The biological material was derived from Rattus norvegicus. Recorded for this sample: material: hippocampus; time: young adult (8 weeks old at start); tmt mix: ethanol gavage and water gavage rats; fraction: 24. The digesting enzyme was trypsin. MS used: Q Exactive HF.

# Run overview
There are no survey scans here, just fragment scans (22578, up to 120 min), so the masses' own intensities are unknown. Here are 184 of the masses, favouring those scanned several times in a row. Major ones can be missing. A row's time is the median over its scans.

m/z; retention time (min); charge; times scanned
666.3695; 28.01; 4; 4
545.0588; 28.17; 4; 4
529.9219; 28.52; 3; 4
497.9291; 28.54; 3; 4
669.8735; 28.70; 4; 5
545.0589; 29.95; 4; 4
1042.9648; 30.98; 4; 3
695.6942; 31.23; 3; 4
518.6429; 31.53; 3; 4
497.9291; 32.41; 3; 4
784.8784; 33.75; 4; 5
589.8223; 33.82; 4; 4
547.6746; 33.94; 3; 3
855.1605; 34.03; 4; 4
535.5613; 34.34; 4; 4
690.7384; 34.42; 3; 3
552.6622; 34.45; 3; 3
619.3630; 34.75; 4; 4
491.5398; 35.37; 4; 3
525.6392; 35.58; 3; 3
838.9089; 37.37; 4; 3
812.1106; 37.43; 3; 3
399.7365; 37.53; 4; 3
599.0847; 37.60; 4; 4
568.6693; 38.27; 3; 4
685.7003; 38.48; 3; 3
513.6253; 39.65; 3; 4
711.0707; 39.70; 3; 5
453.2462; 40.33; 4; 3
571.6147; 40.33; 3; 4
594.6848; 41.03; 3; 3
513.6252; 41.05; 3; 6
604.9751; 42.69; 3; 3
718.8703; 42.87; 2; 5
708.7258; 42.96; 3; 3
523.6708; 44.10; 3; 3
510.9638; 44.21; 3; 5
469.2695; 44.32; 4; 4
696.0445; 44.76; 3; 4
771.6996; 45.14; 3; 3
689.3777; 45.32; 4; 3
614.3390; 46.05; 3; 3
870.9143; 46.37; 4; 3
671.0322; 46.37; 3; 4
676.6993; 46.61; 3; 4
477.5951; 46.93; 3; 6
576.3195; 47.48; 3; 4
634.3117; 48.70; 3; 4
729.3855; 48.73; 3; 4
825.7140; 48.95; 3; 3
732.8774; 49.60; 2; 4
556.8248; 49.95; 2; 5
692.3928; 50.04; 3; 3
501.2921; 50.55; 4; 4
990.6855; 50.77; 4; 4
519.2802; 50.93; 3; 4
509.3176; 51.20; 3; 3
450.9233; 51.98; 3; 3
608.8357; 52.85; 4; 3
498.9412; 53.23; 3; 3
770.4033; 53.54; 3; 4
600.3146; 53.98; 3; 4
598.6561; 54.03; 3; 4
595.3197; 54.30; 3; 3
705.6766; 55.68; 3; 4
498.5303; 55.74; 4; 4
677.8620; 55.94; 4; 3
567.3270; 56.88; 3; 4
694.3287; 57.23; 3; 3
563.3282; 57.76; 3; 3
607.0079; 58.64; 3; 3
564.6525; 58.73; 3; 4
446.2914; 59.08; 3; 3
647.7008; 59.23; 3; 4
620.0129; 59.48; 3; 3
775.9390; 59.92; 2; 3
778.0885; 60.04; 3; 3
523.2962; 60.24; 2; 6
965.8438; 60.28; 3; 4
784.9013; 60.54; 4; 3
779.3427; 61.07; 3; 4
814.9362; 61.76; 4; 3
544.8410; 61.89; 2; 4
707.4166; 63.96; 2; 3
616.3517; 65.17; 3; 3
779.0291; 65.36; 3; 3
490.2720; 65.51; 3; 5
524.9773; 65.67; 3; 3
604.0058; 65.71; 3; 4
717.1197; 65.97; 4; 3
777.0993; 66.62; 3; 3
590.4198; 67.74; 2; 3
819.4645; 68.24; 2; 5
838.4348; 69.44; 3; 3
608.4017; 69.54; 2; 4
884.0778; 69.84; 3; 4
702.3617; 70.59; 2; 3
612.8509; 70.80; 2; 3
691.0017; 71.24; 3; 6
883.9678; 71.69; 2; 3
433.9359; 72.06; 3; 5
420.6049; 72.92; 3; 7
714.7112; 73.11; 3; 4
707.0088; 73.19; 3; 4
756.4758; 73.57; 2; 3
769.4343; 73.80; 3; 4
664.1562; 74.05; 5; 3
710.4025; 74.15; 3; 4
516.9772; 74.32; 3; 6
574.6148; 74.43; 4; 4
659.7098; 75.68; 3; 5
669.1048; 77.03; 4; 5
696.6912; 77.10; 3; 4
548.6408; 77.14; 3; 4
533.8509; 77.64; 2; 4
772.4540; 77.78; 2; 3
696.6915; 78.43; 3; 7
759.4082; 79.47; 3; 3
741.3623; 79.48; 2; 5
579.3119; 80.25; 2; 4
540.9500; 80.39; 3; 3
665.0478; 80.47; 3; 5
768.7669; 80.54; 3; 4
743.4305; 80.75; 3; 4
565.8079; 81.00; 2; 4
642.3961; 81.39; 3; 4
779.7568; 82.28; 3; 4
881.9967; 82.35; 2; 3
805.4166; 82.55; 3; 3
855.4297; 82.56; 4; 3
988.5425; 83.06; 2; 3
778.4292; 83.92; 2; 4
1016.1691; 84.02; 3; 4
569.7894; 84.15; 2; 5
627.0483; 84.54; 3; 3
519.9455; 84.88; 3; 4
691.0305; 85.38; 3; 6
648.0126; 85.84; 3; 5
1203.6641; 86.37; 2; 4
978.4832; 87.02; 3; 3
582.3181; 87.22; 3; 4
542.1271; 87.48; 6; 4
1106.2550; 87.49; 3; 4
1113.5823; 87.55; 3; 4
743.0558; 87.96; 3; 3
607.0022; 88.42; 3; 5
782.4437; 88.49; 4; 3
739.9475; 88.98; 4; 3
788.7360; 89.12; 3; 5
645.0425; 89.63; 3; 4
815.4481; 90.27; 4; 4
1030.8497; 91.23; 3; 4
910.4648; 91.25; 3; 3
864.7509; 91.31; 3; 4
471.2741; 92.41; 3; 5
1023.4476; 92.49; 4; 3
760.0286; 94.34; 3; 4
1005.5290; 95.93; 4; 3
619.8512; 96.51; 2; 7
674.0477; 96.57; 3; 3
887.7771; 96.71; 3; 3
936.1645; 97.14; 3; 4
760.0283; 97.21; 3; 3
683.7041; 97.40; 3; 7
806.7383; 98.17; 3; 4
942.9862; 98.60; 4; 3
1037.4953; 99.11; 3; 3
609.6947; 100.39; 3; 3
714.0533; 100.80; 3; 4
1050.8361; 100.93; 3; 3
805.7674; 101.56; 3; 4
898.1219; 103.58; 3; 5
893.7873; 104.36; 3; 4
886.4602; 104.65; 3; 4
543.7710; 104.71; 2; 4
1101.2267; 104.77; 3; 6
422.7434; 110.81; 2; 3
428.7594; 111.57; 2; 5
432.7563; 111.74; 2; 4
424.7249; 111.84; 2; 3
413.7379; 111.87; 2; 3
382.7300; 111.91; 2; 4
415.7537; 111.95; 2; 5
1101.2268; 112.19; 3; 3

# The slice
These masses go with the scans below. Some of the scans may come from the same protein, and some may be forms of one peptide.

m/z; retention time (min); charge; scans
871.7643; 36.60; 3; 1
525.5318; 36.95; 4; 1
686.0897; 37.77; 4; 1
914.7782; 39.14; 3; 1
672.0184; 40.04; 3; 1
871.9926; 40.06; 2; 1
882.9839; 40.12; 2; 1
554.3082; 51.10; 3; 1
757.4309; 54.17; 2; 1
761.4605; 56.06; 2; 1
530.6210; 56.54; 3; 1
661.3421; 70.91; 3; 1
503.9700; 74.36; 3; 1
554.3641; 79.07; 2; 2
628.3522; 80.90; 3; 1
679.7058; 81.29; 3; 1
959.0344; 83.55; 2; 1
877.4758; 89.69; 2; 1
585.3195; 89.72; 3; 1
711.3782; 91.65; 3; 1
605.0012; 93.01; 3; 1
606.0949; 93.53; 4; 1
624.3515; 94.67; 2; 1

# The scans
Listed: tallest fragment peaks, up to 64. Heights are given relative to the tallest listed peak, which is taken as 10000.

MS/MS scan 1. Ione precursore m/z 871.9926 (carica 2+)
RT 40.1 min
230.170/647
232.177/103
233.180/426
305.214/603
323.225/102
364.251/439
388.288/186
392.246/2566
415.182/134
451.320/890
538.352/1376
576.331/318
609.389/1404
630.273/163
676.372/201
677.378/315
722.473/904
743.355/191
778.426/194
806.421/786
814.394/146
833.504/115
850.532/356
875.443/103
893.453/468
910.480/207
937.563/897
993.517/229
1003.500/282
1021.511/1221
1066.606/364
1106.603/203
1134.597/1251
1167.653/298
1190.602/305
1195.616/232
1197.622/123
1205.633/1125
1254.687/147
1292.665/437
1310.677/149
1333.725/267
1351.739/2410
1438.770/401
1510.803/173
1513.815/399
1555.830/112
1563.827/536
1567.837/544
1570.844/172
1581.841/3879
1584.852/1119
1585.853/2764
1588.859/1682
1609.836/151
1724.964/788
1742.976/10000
Suggested sequence: [TMTpro]-SPSTESQLASK[TMTpro], 99%
Protein: Beta-adducin (Add2, Q05764)
Fragment annotation:
cleaved tag	305.214
a1	364.251
b1	392.246
internal PSTE	415.182
y1	451.320
y2	538.352
b3	576.331
y3	609.389
internal PSTESQ	630.273
y10 2+	676.372
b4	677.378
y4	722.473
a5	778.426
b5	806.421
y5-NH3	833.504
y5	850.532
b6-H2O	875.443
b6	893.453
y6	937.563
a7	993.517
b7-H2O	1003.500
b7	1021.511
y7	1066.606
a8	1106.603
b8	1134.597
y8	1167.653
b9	1205.633
y9	1254.687
b10	1292.665
y10-H2O	1333.725
y10	1351.739
p	1742.976

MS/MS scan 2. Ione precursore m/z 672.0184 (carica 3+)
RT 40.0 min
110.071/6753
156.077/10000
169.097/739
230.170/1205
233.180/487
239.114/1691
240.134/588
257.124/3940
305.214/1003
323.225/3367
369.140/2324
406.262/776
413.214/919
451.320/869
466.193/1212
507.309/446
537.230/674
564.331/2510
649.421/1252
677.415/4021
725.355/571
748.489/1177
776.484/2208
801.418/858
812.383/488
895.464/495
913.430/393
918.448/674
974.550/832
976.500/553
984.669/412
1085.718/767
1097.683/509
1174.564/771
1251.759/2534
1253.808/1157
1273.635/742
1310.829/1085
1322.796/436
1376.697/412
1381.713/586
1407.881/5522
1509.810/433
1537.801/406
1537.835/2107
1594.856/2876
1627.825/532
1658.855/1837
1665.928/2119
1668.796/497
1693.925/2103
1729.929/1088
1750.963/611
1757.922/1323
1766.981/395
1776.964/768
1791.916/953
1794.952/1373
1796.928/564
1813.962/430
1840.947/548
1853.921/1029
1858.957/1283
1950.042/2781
Suggested sequence: unassigned

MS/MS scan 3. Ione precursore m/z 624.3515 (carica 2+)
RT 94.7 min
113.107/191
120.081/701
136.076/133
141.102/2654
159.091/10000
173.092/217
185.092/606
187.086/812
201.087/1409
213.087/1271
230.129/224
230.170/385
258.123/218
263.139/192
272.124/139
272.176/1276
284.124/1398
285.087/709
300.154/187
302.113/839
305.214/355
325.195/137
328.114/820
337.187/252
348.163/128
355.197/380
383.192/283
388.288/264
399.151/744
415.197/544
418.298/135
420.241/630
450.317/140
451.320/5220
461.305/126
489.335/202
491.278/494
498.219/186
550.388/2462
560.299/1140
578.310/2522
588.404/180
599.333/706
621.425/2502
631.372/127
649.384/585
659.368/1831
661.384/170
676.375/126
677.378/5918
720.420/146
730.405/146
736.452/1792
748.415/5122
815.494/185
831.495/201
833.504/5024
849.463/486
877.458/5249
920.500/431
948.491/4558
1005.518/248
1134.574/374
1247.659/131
Suggested sequence: unknown

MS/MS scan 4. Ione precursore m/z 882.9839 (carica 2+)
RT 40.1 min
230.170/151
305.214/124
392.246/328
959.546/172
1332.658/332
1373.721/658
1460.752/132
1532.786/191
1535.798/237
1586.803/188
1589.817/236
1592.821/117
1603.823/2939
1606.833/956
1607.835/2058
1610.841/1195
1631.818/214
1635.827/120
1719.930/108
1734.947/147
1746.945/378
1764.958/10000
Suggested sequence: [TMTpro]-SPSTESQLASK[TMTpro] with a sodium ion in place of a proton (+21.982 Da); the site is not settled, 40% or none of these, 60%
Protein: Beta-adducin (Add2, Q05764), if the peptide is right
Fragment annotation:
cleaved tag	305.214
b1	392.246
y10	1373.721
p	1764.958

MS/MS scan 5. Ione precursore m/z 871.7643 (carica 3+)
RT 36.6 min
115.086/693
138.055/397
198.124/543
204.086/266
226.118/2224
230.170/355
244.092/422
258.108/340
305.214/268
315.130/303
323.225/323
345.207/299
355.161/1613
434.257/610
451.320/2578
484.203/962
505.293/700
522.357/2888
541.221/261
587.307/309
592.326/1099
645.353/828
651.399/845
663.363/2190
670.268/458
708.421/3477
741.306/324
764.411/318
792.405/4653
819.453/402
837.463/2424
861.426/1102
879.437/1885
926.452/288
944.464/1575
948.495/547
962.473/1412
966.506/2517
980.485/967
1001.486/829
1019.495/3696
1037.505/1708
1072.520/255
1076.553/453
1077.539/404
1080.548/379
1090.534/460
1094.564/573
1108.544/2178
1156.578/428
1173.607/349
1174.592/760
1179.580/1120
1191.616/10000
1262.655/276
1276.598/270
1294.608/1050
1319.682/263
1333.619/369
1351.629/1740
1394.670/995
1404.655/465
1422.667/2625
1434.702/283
Suggested sequence: [TMTpro]-EASAESTGAADGAPQEEGEAK[TMTpro], 99%
Protein: Brain acid soluble protein 1 (Basp1, Q05175)
Fragment annotation:
internal PQ-CO	198.124
internal PQ	226.118
internal ADG	244.092
internal QE	258.108
cleaved tag	305.214
internal GAAD	315.130
internal PQE	355.161
b1	434.257
y1	451.320
internal PQEE	484.203
b2	505.293
y2	522.357
internal PQEEG	541.221
y8-H2O 2+	587.307
b3	592.326
b4-H2O	645.353
y3	651.399
b4	663.363
internal PQEEGE	670.268
y4	708.421
a5	764.411
b5	792.405
y5-H2O	819.453
y5	837.463
b6-H2O	861.426
b6	879.437
y6-H2O	948.495
b7-H2O	962.473
y6	966.506
b7	980.485
b8-H2O	1019.495
b8	1037.505
y7-H2O	1076.553
y7-NH3	1077.539
a9	1080.548
y7	1094.564
b9	1108.544
y8-H2O	1173.607
y8-NH3	1174.592
b10	1179.580
y8	1191.616
y9	1262.655
b11-H2O	1276.598
b11	1294.608
y10	1319.682
b12-H2O	1333.619
b12	1351.629
a13	1394.670
b13-H2O	1404.655
b13	1422.667
y11	1434.702

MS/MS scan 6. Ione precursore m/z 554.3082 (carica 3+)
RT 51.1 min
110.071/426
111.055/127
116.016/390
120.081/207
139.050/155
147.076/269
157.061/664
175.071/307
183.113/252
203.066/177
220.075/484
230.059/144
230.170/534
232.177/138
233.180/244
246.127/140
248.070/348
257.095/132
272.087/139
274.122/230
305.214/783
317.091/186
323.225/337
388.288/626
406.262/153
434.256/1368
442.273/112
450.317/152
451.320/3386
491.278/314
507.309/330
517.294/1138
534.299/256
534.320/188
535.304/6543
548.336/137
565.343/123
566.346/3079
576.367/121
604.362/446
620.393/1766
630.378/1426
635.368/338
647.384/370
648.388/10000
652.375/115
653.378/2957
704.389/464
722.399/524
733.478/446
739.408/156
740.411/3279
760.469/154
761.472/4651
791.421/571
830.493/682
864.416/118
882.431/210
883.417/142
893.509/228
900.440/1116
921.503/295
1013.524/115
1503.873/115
Suggested sequence: [TMTpro]-ETILC[Carbamidomethyl]SSDK[TMTpro], 99%
Protein: Calsyntenin-1 (Clstn1, Q6Q0N0)
Fragment annotation:
internal SS-CO	147.076
internal SS-H2O	157.061
internal SS	175.071
internal SD	203.066
internal C[Carbamidomethyl]S-CO	220.075
internal C[Carbamidomethyl]S-H2O	230.059
internal LC[Carbamidomethyl]-CO	246.127
internal C[Carbamidomethyl]S	248.070
internal LC[Carbamidomethyl]	274.122
cleaved tag	305.214
a1	406.262
b1	434.256
y1	451.320
a2	507.309
b2-H2O	517.294
b2	535.304
y2-H2O	548.336
y2	566.346
a3	620.393
b3-H2O	630.378
y3-H2O	635.368
b3	648.388
y3	653.378
y4-H2O	722.399
a4	733.478
y4	740.411
b4	761.472
y5-H2O	882.431
y5-NH3	883.417
a5	893.509
y5	900.440
b5	921.503
y6	1013.524

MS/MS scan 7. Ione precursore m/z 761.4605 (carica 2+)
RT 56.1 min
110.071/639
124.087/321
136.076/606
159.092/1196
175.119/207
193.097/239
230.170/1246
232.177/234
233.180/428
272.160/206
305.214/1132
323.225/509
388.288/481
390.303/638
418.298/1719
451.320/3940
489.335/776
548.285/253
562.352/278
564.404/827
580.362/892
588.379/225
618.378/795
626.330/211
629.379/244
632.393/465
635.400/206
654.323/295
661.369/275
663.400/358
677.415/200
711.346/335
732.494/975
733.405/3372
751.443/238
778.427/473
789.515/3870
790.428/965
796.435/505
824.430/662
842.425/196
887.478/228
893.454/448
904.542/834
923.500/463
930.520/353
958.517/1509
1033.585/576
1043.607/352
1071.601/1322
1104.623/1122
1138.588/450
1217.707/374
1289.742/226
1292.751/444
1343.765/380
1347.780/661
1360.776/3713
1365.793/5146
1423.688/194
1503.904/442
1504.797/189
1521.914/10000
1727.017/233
Suggested sequence: [TMTpro]-LAEDGPAIK[TMTpro], 99%
Protein: Membrane-associated guanylate kinase, WW and PDZ domain-containing protein 3 (Magi3, Q9JK71)
Fragment annotation:
cleaved tag	305.214
a1	390.303
b1	418.298
y1	451.320
b2	489.335
y2	564.404
b3	618.378
y4	732.494
b4	733.405
y5	789.515
b5	790.428
b6	887.478
y6	904.542
a7	930.520
b7	958.517
y7	1033.585
a8	1043.607
b8	1071.601
y8	1104.623
p	1521.914

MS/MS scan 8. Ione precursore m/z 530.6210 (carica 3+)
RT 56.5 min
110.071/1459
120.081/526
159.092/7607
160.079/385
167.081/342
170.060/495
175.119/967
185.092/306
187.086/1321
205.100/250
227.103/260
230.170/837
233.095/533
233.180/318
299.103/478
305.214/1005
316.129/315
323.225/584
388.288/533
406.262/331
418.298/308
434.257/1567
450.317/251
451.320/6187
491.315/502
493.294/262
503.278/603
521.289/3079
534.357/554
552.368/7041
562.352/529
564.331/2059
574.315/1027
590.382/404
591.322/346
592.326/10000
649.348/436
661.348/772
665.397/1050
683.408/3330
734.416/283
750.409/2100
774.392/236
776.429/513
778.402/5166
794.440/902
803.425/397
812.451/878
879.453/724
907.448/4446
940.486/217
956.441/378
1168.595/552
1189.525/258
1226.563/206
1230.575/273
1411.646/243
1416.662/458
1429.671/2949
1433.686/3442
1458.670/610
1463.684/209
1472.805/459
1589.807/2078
Suggested sequence: [TMTpro]-ESAWEMTK[TMTpro], 99%
Protein: H(+)/Cl(-) exchange transporter 3 (Clcn3, P51792)
Fragment annotation:
imm. W	159.092
internal MT-CO	205.100
internal MT	233.095
cleaved tag	305.214
internal WE	316.129
a1	406.262
b1	434.257
y1	451.320
a2	493.294
b2-H2O	503.278
b2	521.289
y2-H2O	534.357
y2	552.368
a3	564.331
b3-H2O	574.315
b3	592.326
y3-H2O	665.397
y3	683.408
a4	750.409
b4	778.402
y4-H2O	794.440
y4	812.451
a5	879.453
b5	907.448

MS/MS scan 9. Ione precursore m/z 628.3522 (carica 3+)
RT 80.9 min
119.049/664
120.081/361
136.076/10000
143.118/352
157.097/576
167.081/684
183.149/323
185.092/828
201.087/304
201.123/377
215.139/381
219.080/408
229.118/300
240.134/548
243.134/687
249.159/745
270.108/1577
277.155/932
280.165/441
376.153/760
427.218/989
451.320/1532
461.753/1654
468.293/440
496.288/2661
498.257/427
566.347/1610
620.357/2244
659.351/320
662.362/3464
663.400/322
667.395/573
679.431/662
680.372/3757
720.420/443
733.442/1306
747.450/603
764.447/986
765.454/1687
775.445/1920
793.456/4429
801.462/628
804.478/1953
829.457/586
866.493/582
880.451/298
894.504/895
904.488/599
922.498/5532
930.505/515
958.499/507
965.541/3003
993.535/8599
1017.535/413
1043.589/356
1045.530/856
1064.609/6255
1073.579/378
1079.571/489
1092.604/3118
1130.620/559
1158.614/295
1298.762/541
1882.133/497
Suggested sequence: [TMTpro]-SLDIAPGDMLDK[TMTpro], 99%
Protein: tRNA N6-adenosine threonylcarbamoyltransferase, mitochondrial (Osgepl1, Q4V7F3)
Fragment annotation:
y1	451.320
y2	566.347
b3	620.357
y3	679.431
b4	733.442
b5	804.478
b8	1073.579
y7	1079.571

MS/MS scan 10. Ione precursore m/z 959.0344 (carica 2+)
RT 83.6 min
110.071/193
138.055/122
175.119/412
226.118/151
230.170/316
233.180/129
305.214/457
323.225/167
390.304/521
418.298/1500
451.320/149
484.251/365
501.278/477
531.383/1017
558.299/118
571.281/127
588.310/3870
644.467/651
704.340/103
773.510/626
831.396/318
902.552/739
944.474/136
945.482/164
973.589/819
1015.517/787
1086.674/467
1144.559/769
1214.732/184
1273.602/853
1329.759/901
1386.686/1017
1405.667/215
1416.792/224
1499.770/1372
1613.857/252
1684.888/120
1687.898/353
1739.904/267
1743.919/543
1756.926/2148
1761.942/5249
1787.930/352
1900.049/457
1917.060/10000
Suggested sequence: [TMTpro]-LLLEEALQDSPQTR, 99%
Protein: DCC-interacting protein 13-beta (Appl2, B4F779)
Fragment annotation:
y1	175.119
internal PQ	226.118
cleaved tag	305.214
a1	390.304
b1	418.298
y4-NH3	484.251
y4	501.278
b2	531.383
y5-NH3	571.281
y5	588.310
b3	644.467
b4	773.510
y7	831.396
b5	902.552
y8	944.474
b6	973.589
y9	1015.517
b7	1086.674
y10	1144.559
b8	1214.732
y11	1273.602
b9	1329.759
y12	1386.686
b10	1416.792
y13	1499.770
p	1917.060

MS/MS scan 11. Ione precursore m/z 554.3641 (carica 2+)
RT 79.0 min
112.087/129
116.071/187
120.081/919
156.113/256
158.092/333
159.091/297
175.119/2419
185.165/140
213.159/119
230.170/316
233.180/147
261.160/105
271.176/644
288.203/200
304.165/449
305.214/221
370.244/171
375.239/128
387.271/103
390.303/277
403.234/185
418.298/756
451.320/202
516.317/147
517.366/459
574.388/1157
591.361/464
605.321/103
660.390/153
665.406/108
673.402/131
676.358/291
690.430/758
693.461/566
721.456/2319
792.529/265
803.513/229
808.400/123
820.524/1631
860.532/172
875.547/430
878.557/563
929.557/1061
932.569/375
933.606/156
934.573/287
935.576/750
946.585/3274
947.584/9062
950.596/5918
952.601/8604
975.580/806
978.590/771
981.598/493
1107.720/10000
Suggested sequence: [TMTpro]-LVGFVIR, 70% or [TMTpro]-LVGFVLR, 25%
The I/L forms fit the peaks equally well.
Protein: DCC-interacting protein 13-beta (Appl2, B4F779) (or a close relative)
Fragment annotation, taking the likeliest candidate:
imm. R-NH3	112.087
imm. F	120.081
y1-NH3	158.092
y1	175.119
y2-NH3	271.176
y2	288.203
internal VGF	304.165
cleaved tag	305.214
y3-NH3	370.244
y3	387.271
a1	390.303
internal VGFV	403.234
b1	418.298
b2	517.366
b3	574.388
y5	591.361
y6-NH3	673.402
y6	690.430
a4	693.461
b4	721.456
a5	792.529
b5	820.524
b6	933.606
p	1107.720

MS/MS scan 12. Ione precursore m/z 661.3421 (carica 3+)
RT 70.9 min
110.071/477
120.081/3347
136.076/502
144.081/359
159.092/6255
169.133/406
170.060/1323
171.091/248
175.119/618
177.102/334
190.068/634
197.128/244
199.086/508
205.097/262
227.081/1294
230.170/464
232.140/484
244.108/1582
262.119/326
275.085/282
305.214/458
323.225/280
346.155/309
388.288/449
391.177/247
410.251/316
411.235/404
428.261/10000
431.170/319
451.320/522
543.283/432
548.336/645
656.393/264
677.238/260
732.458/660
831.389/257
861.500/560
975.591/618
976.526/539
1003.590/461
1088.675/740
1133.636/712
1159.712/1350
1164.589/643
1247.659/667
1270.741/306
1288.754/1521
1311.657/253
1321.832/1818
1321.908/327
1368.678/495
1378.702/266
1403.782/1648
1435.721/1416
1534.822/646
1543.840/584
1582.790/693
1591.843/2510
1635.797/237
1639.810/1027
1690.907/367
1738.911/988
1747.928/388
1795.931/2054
Suggested sequence: WGFGMDEALK[TMTpro]DPVGR, 99%
Protein: Regulator of G-protein signaling 7 (Rgs7, P49803)
Fragment annotation:
imm. F	120.081
imm. W	159.092
internal PV-CO	169.133
y1	175.119
internal GF-CO	177.102
internal PV	197.128
internal GF	205.097
y2	232.140
b2	244.108
internal GFG	262.119
cleaved tag	305.214
b3	391.177
y4-H2O	410.251
y4-NH3	411.235
y4	428.261
y5	543.283
internal K[TMTpro]D	548.336
internal ALK[TMTpro]D	732.458
y6	975.591
y7	1088.675
y8	1159.712
y9-H2O	1270.741
y9	1288.754
y10	1403.782
y11	1534.822
y12	1591.843
y13	1738.911
y14	1795.931

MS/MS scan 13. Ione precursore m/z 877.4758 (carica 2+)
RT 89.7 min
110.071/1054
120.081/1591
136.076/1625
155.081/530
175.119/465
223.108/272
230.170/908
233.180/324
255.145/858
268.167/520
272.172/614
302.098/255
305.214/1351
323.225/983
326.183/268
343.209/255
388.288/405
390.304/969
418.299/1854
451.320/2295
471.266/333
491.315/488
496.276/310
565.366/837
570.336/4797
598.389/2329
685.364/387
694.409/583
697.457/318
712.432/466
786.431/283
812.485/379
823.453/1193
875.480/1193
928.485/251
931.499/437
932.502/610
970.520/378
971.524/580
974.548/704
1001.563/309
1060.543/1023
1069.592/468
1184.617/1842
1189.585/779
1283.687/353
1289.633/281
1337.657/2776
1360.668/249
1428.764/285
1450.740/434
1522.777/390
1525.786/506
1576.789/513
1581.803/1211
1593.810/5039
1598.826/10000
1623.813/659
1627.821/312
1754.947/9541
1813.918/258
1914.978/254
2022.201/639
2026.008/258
Suggested sequence: [TMTpro]-IFEEFVDVQAPR, 99%
Protein: Regulator of G-protein signaling 8 (Rgs8, P49804)
Fragment annotation:
imm. F	120.081
y1	175.119
y2-NH3	255.145
y2	272.172
cleaved tag	305.214
y3-NH3	326.183
y3	343.209
a1	390.304
b1	418.299
y4	471.266
b2	565.366
y5	570.336
y6	685.364
b3	694.409
b4	823.453
y8	931.499
b5	970.520
y9	1060.543
b6	1069.592
b7	1184.617
y10	1189.585
b8	1283.687

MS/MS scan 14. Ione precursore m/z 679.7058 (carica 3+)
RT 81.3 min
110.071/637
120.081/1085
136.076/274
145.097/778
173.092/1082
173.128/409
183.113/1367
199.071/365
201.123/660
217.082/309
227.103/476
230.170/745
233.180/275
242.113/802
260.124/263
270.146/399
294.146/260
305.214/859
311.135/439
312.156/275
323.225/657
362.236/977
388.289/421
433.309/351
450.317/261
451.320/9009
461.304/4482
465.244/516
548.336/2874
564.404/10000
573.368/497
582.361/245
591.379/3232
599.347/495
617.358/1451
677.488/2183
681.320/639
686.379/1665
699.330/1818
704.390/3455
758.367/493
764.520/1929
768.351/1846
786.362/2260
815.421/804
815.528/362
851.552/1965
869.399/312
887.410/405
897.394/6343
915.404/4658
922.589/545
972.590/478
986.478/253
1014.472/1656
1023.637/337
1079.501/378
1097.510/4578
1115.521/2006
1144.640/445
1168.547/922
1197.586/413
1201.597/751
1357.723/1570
Suggested sequence: [TMTpro]-GVSC[Trioxidation]SEVTASSLIK[TMTpro], 90%
Protein: Beta-adducin (Add2, Q05764)
Fragment annotation:
internal TA-CO	145.097
internal TA	173.092
internal VT-CO	173.128
internal VT-H2O	183.113
internal SE-H2O	199.071
internal VT	201.123
internal SE	217.082
internal TAS-H2O	242.113
internal TAS	260.124
cleaved tag	305.214
b1	362.236
a2	433.309
y1	451.320
b2	461.304
b3	548.336
y2	564.404
y3	677.488
b4-H2O	681.320
b4	699.330
a5	758.367
y4	764.520
b5-H2O	768.351
b5	786.362
y5	851.552
a6	887.410
b6-H2O	897.394
b6	915.404
y6	922.589
a7	986.478
b7	1014.472
y7	1023.637
b8-H2O	1097.510
b8	1115.521
b9-H2O	1168.547

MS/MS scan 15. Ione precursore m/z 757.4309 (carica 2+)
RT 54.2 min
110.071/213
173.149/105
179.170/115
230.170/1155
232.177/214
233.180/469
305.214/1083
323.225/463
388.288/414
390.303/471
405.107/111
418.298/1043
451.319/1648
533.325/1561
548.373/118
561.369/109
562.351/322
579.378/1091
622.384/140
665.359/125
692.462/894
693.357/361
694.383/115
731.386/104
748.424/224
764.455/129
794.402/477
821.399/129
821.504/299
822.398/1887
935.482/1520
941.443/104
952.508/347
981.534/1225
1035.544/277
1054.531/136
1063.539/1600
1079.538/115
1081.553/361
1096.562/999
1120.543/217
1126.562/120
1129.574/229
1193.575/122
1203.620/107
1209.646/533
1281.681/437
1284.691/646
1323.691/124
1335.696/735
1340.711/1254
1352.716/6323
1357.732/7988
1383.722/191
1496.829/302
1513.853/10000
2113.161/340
Suggested sequence: [TMTpro]-LDC[Carbamidomethyl]ELQK[TMTpro], 65% or [TMTpro]-IDC[Carbamidomethyl]ELQK[TMTpro], 35%
The I/L forms fit the peaks equally well.
Protein: Calsyntenin-1 (Clstn1, Q6Q0N0) (or a close relative)
Fragment annotation, taking the likeliest candidate:
cleaved tag	305.214
a1	390.303
internal DC[Carbamidomethyl]E	405.107
b1	418.298
y1	451.319
b2	533.325
y2-H2O	561.369
y2-NH3	562.351
y2	579.378
a3	665.359
y3	692.462
b3	693.357
p-H2O 2+	748.424
a4	794.402
y4	821.504
b4	822.398
b5	935.482
y5	981.534
a6	1035.544
b6	1063.539
y6-NH3	1079.538
y6	1096.562
p	1513.853

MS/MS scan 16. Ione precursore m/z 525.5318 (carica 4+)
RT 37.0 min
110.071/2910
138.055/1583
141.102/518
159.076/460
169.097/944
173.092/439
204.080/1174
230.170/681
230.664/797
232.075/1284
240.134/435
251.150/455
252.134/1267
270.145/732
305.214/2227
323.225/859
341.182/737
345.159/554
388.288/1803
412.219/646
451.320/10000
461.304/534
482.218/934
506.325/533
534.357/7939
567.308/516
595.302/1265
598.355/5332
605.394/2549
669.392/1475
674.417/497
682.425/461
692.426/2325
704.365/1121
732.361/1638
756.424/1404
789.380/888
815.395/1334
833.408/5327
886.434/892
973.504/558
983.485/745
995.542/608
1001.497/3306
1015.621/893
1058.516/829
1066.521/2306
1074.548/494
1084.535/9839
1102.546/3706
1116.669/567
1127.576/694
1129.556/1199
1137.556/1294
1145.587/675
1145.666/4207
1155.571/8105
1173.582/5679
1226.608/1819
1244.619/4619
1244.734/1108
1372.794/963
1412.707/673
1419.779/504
Suggested sequence: C[Carbamidomethyl]AIHLHTPATAAVSAM[Oxidation]K[TMTpro], 99%
Protein: Beta-adducin (Add2, Q05764)
Fragment annotation:
imm. H	110.071
internal PA-CO	141.102
internal SA	159.076
internal PA	169.097
internal AT	173.092
a2	204.080
b2	232.075
internal IH	251.150
internal TPA-H2O	252.134
internal TPA	270.145
cleaved tag	305.214
internal PATA	341.182
b3	345.159
internal PATAA	412.219
y1	451.320
b4	482.218
y2-CH4SO	534.357
a5	567.308
b5	595.302
y2	598.355
y3-CH4SO	605.394
y3	669.392
y4-CH4SO	692.426
a6	704.365
b6	732.361
y4	756.424
b7-H2O	815.395
b7	833.408
a9	973.504
b9-H2O	983.485
b9	1001.497
a10	1074.548
b10-H2O	1084.535
b10	1102.546
a11	1145.587
b11-H2O	1155.571
b11	1173.582
b12-H2O	1226.608
b12	1244.619
b14-H2O	1412.707

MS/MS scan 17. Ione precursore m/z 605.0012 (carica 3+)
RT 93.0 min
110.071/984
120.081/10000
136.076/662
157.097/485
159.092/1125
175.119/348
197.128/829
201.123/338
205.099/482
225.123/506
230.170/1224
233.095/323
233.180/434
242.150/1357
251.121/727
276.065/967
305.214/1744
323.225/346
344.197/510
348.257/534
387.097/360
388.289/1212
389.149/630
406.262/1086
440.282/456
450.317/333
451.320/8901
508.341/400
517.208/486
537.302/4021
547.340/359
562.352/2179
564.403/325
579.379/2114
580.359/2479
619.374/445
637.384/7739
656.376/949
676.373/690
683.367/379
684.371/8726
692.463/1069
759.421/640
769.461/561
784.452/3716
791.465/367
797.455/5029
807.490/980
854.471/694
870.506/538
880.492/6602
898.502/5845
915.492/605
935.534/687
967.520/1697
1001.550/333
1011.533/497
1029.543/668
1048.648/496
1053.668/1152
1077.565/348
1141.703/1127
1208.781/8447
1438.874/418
Suggested sequence: [TMTpro]-TMFLTMFGEK[TMTpro], 99%
Protein: Myosin regulatory light chain RLC-A (Rlc-a, P13832) (or a close relative)
Fragment annotation:
imm. F	120.081
internal FG	205.099
internal TM	233.095
cleaved tag	305.214
b1	406.262
y1	451.320
b2	537.302
y2-H2O	562.352
y2	580.359
y3-H2O	619.374
y3	637.384
a3	656.376
b3	684.371
a4	769.461
y4	784.452
b4	797.455
a5	870.506
b5-H2O	880.492
b5	898.502
y5	915.492
a6	1001.550
b6-H2O	1011.533
b6	1029.543

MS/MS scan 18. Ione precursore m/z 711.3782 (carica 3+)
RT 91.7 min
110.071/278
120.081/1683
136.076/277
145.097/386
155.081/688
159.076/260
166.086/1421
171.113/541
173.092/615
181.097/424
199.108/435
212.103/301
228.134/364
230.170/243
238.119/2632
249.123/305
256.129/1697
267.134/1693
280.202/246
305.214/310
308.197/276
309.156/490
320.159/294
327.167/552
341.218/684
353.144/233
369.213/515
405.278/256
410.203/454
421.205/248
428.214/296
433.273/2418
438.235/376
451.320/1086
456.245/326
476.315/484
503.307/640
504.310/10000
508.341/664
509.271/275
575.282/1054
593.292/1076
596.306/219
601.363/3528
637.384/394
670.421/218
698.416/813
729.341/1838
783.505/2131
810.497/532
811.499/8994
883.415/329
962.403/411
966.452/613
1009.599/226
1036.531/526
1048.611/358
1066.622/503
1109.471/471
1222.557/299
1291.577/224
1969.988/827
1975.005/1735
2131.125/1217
Suggested sequence: [TMTpro]-QAPPLPTGLSASDPGTATF, 99%
Protein: Nuclear factor 1 (Nfix, A0ABK0L5U4)
Fragment annotation:
imm. F	120.081
internal TA-CO	145.097
internal PG	155.081
internal TG	159.076
y1	166.086
internal GL	171.113
internal TA	173.092
internal PT-H2O	181.097
internal PT	199.108
internal PTG-H2O	238.119
y2-H2O	249.123
internal PTG	256.129
y2	267.134
cleaved tag	305.214
internal PPL	308.197
y3-H2O	320.159
internal PGTA	327.167
internal LPTG	369.213
a1	405.278
y4-H2O	421.205
internal PGTAT	428.214
b1	433.273
internal PTGLS	456.245
a2	476.315
b2	504.310
y6-H2O	575.282
y6	593.292
b3	601.363
a4	670.421
b4	698.416
a5	783.505
b5	811.499
b7	1009.599
b8-H2O	1048.611
b8	1066.622

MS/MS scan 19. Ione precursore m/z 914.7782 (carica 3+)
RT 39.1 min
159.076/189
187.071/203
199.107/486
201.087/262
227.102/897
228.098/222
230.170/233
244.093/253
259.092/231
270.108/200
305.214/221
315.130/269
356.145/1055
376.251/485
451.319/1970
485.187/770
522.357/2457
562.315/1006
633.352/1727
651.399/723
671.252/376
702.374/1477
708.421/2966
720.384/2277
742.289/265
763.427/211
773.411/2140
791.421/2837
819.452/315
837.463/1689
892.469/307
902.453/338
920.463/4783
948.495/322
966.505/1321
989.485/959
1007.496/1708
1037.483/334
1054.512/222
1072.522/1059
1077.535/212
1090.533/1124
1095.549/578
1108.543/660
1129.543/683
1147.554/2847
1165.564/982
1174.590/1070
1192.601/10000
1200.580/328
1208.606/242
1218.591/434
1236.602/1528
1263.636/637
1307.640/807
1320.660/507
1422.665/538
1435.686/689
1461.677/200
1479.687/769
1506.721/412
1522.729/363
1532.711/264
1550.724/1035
Compared with scan 5, the neutral mass is about 129.04 Da heavier. The peaks in common include that scan's y1, y2, y3, y4, y5 and y6. Shifted by that mass: scan 5's y8 to 1320.660 (y10 here).
Suggested sequence: [TMTpro]-AGEASAESTGAADGAPQ[Deamidated]EEGEAK[TMTpro], 99%
Protein: Brain acid soluble protein 1 (Basp1, Q05175)
Fragment annotation:
internal AS	159.076
internal GE	187.071
internal PQ[Deamidated]-CO	199.107
internal EA	201.087
internal PQ[Deamidated]	227.102
internal ADG	244.093
internal Q[Deamidated]E	259.092
cleaved tag	305.214
internal GAAD	315.130
internal PQ[Deamidated]E	356.145
b1	376.251
y1	451.319
internal PQ[Deamidated]EE	485.187
y2	522.357
b3	562.315
b4	633.352
y3	651.399
internal PQ[Deamidated]EEGE	671.252
b5-H2O	702.374
y4	708.421
b5	720.384
a6	763.427
b6-H2O	773.411
b6	791.421
y5-H2O	819.452
y5	837.463
a7	892.469
b7-H2O	902.453
b7	920.463
y6-H2O	948.495
y6	966.505
b8-H2O	989.485
b8	1007.496
y7-H2O	1077.535
b9-H2O	1090.533
y7	1095.549
b9	1108.543
b10-H2O	1147.554
b10	1165.564
y8-H2O	1174.590
y8	1192.601
a11	1208.606
b11-H2O	1218.591
b11	1236.602
y9	1263.636
b12	1307.640
y10	1320.660
b13	1422.665
y11	1435.686
b14-H2O	1461.677
b14	1479.687
y12	1506.721
a15	1522.729
b15-H2O	1532.711
b15	1550.724

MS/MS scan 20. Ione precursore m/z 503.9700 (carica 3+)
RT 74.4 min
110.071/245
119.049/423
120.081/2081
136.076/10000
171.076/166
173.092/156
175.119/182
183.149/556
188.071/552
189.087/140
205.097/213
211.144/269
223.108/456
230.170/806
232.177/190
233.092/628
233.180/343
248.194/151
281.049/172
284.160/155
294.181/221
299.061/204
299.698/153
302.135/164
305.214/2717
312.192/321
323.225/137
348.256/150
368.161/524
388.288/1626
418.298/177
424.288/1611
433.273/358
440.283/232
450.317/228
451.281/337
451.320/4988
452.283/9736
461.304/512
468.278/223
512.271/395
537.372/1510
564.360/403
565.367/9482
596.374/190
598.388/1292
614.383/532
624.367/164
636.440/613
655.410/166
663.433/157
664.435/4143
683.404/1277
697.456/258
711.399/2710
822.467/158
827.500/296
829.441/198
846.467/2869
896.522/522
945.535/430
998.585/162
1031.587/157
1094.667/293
Suggested sequence: [TMTpro]-FIVYS[Dehydrated]YK[TMTpro], 90%
Protein: Glia maturation factor beta (Gmfb, Q63228)
Fragment annotation:
imm. F	120.081
imm. Y	136.076
internal YS[Dehydrated]-CO	205.097
internal YS[Dehydrated]	233.092
cleaved tag	305.214
a1	424.288
y1	451.320
b1	452.283
a2	537.372
b2	565.367
y2-H2O	596.374
y2	614.383
a3	636.440
b3	664.435
y3	683.404
b4	827.500
y4-NH3	829.441
y4	846.467
b5	896.522
y5	945.535

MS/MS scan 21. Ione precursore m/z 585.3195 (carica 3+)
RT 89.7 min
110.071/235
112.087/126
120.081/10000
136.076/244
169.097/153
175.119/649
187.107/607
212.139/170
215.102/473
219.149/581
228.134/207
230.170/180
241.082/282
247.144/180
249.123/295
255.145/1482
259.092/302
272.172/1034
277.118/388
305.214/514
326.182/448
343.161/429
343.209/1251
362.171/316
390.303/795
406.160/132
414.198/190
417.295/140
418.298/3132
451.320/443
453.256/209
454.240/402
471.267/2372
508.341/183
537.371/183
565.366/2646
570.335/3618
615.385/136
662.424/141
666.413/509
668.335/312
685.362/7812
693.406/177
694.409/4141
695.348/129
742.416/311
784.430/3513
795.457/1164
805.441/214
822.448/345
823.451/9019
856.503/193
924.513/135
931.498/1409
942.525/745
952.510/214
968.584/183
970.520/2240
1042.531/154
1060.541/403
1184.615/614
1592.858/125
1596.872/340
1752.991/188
The same neutral mass as scan 13, at another charge and at about the same time. Shared peaks include scan 13's y1, y2, y3, y4, y5, y6, y8 and y9.
Suggested sequence: [TMTpro]-IFEEFVDVQAPR, 99%
Protein: Regulator of G-protein signaling 8 (Rgs8, P49804)
Fragment annotation:
imm. R-NH3	112.087
imm. F	120.081
internal AP	169.097
y1	175.119
internal VD-CO	187.107
internal VD	215.102
internal FV-CO	219.149
internal VQ	228.134
internal EE-H2O	241.082
internal FV	247.144
internal FE-CO	249.123
y2-NH3	255.145
internal EE	259.092
y2	272.172
internal FE	277.118
cleaved tag	305.214
y3-NH3	326.182
internal DVQ	343.161
y3	343.209
internal FVD	362.171
a1	390.303
internal FEE	406.160
internal DVQA	414.198
b1	418.298
y4-H2O	453.256
y4-NH3	454.240
y4	471.267
a2	537.371
b2	565.366
y5	570.335
a3	666.413
y6-NH3	668.335
y6	685.362
b3	694.409
y7	784.430
a4	795.457
b4-H2O	805.441
b4	823.451
y8	931.498
a5	942.525
b5-H2O	952.510
b5	970.520
y9-H2O	1042.531
y9	1060.541
b7	1184.615

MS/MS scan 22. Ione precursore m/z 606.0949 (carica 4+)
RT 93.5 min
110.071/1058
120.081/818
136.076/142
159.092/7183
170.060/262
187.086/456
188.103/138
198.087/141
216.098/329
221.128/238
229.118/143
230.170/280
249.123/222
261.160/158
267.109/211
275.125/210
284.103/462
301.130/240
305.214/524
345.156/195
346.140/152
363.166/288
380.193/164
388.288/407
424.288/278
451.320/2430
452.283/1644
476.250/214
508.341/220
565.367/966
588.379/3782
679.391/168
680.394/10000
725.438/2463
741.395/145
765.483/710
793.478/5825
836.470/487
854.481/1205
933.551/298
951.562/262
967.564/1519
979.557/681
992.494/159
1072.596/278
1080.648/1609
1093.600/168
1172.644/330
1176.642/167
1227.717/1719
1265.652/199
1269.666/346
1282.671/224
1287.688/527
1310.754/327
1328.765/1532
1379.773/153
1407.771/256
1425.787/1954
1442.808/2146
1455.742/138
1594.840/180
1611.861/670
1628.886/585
Suggested sequence: [TMTpro]-FLDLWNTFLLEHHK[TMTpro], 99%
Protein: DCN1-like protein (Dcun1d2, A0A0U1RRP2)
Fragment annotation:
imm. H	110.071
imm. F	120.081
imm. W	159.092
internal NT-CO	188.103
internal NT-H2O	198.087
internal NT	216.098
internal TF-CO	221.128
internal LD	229.118
internal TF	249.123
internal FL	261.160
internal EH	267.109
internal HH	275.125
internal WN	301.130
cleaved tag	305.214
internal NTF-H2O	345.156
internal NTF	363.166
internal LEH	380.193
a1	424.288
y1	451.320
b1	452.283
internal NTFL	476.250
b2	565.367
y2	588.379
b3	680.394
y3	725.438
a4	765.483
b4	793.478
y4-H2O	836.470
y4	854.481
a5	951.562
y5	967.564
b5	979.557
y6	1080.648
b6	1093.600
b7-H2O	1176.642
y7	1227.717
y8-H2O	1310.754
y8	1328.765
y9-NH3	1425.787
y9	1442.808
y10-NH3	1611.861
y10	1628.886

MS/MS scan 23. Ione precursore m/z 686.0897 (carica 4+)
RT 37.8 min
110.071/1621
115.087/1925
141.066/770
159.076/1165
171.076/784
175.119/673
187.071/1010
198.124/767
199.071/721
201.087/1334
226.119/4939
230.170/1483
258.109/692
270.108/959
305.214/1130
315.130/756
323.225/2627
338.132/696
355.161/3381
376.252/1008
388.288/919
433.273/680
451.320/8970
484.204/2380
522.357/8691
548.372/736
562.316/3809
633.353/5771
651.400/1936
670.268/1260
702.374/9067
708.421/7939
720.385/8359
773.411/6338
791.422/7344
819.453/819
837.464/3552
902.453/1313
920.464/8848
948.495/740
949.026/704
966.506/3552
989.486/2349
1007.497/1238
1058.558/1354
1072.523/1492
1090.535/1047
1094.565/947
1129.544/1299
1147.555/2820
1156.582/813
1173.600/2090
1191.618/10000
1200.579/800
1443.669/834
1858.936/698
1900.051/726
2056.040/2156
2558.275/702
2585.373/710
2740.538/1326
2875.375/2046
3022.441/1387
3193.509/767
Against scan 19, the neutral mass is about 0.98 Da lighter. Shared peaks include that scan's b7, b8, y1, y2, y3, y4, y5 and y6. Shifted by that mass: that scan's y7 to 1094.565, y8 to 1191.618.
Suggested sequence: [TMTpro]-AGEASAESTGAADGAPQEEGEAK[TMTpro], 99%
Protein: Brain acid soluble protein 1 (Basp1, Q05175)
Fragment annotation:
internal AS-H2O	141.066
internal AS	159.076
internal GE	187.071
internal PQ-CO	198.124
internal EA	201.087
internal PQ	226.119
internal QE	258.109
cleaved tag	305.214
internal GAAD	315.130
internal PQE	355.161
b1	376.252
b2	433.273
y1	451.320
internal PQEE	484.204
y2	522.357
b3	562.316
b4	633.353
y3	651.400
internal PQEEGE	670.268
b5-H2O	702.374
y4	708.421
b5	720.385
b6-H2O	773.411
b6	791.422
y5-H2O	819.453
y5	837.464
b7-H2O	902.453
b7	920.464
y6-H2O	948.495
y6	966.506
b8-H2O	989.486
b8	1007.497
y7	1094.565
b10-H2O	1147.555
y8-H2O	1173.600
y8	1191.618

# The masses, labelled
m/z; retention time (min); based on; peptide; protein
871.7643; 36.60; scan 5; [TMTpro]-EASAESTGAADGAPQEEGEAK[TMTpro]; Basp1
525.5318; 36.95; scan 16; C[Carbamidomethyl]AIHLHTPATAAVSAM[Oxidation]K[TMTpro]; Add2
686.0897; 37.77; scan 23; [TMTpro]-AGEASAESTGAADGAPQEEGEAK[TMTpro]; Basp1
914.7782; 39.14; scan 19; [TMTpro]-AGEASAESTGAADGAPQ[Deamidated]EEGEAK[TMTpro]; Basp1
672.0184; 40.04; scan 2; not assigned; -
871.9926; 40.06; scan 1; [TMTpro]-SPSTESQLASK[TMTpro]; Add2
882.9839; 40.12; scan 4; [TMTpro]-SPSTESQLASK[TMTpro], carrying a sodium ion in place of a proton (+21.982 Da) at an undetermined site (only a guess); Add2, if the peptide is right
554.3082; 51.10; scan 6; [TMTpro]-ETILC[Carbamidomethyl]SSDK[TMTpro]; Clstn1
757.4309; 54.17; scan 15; [TMTpro]-LDC[Carbamidomethyl]ELQK[TMTpro] (I or L uncertain); Clstn1 (or a close relative)
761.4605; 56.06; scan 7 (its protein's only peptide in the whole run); [TMTpro]-LAEDGPAIK[TMTpro]; Magi3 (rests on one peptide)
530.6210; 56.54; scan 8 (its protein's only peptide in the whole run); [TMTpro]-ESAWEMTK[TMTpro]; Clcn3 (rests on one peptide)
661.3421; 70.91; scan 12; WGFGMDEALK[TMTpro]DPVGR; Rgs7
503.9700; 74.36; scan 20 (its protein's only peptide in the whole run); [TMTpro]-FIVYS[Dehydrated]YK[TMTpro]; Gmfb (rests on one peptide)
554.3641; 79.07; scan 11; [TMTpro]-LVGFVIR (I or L uncertain); Appl2 (or a close relative)
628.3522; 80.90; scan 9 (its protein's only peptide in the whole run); [TMTpro]-SLDIAPGDMLDK[TMTpro]; Osgepl1 (rests on one peptide)
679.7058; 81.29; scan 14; [TMTpro]-GVSC[Trioxidation]SEVTASSLIK[TMTpro]; Add2
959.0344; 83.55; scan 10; [TMTpro]-LLLEEALQDSPQTR; Appl2
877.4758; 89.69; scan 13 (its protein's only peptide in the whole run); [TMTpro]-IFEEFVDVQAPR; Rgs8 (rests on one peptide)
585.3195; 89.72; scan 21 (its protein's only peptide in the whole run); [TMTpro]-IFEEFVDVQAPR; Rgs8 (rests on one peptide)
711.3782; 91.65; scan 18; [TMTpro]-QAPPLPTGLSASDPGTATF; Nfix
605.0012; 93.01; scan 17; [TMTpro]-TMFLTMFGEK[TMTpro]; Rlc-a (or a close relative)
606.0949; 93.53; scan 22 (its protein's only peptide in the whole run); [TMTpro]-FLDLWNTFLLEHHK[TMTpro]; Dcun1d2 (rests on one peptide)
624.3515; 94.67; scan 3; not assigned; -

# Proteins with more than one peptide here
- Scans 1, 14 and 16: 3 peptides of Beta-adducin (Add2, Q05764). These scans cover residues 174-187, 224-240 and 530-540 of its 725 residues. Scan 4 may belong here too.
- Scans 5, 19 and 23: 2 peptides of Brain acid soluble protein 1 (Basp1, Q05175). These scans cover residues 123-145 of its 220 residues.
- Scans 6 and 15: 2 peptides of Calsyntenin-1 (Clstn1, Q6Q0N0). These scans cover residues 106-112 and 392-400 of its 952 residues. 1 of the peptides could also come from a close relative.
- Scans 10 and 11: 2 peptides of DCC-interacting protein 13-beta (Appl2, B4F779). These scans cover residues 7-20 and 573-579 of its 662 residues. 1 of the peptides could also come from a close relative.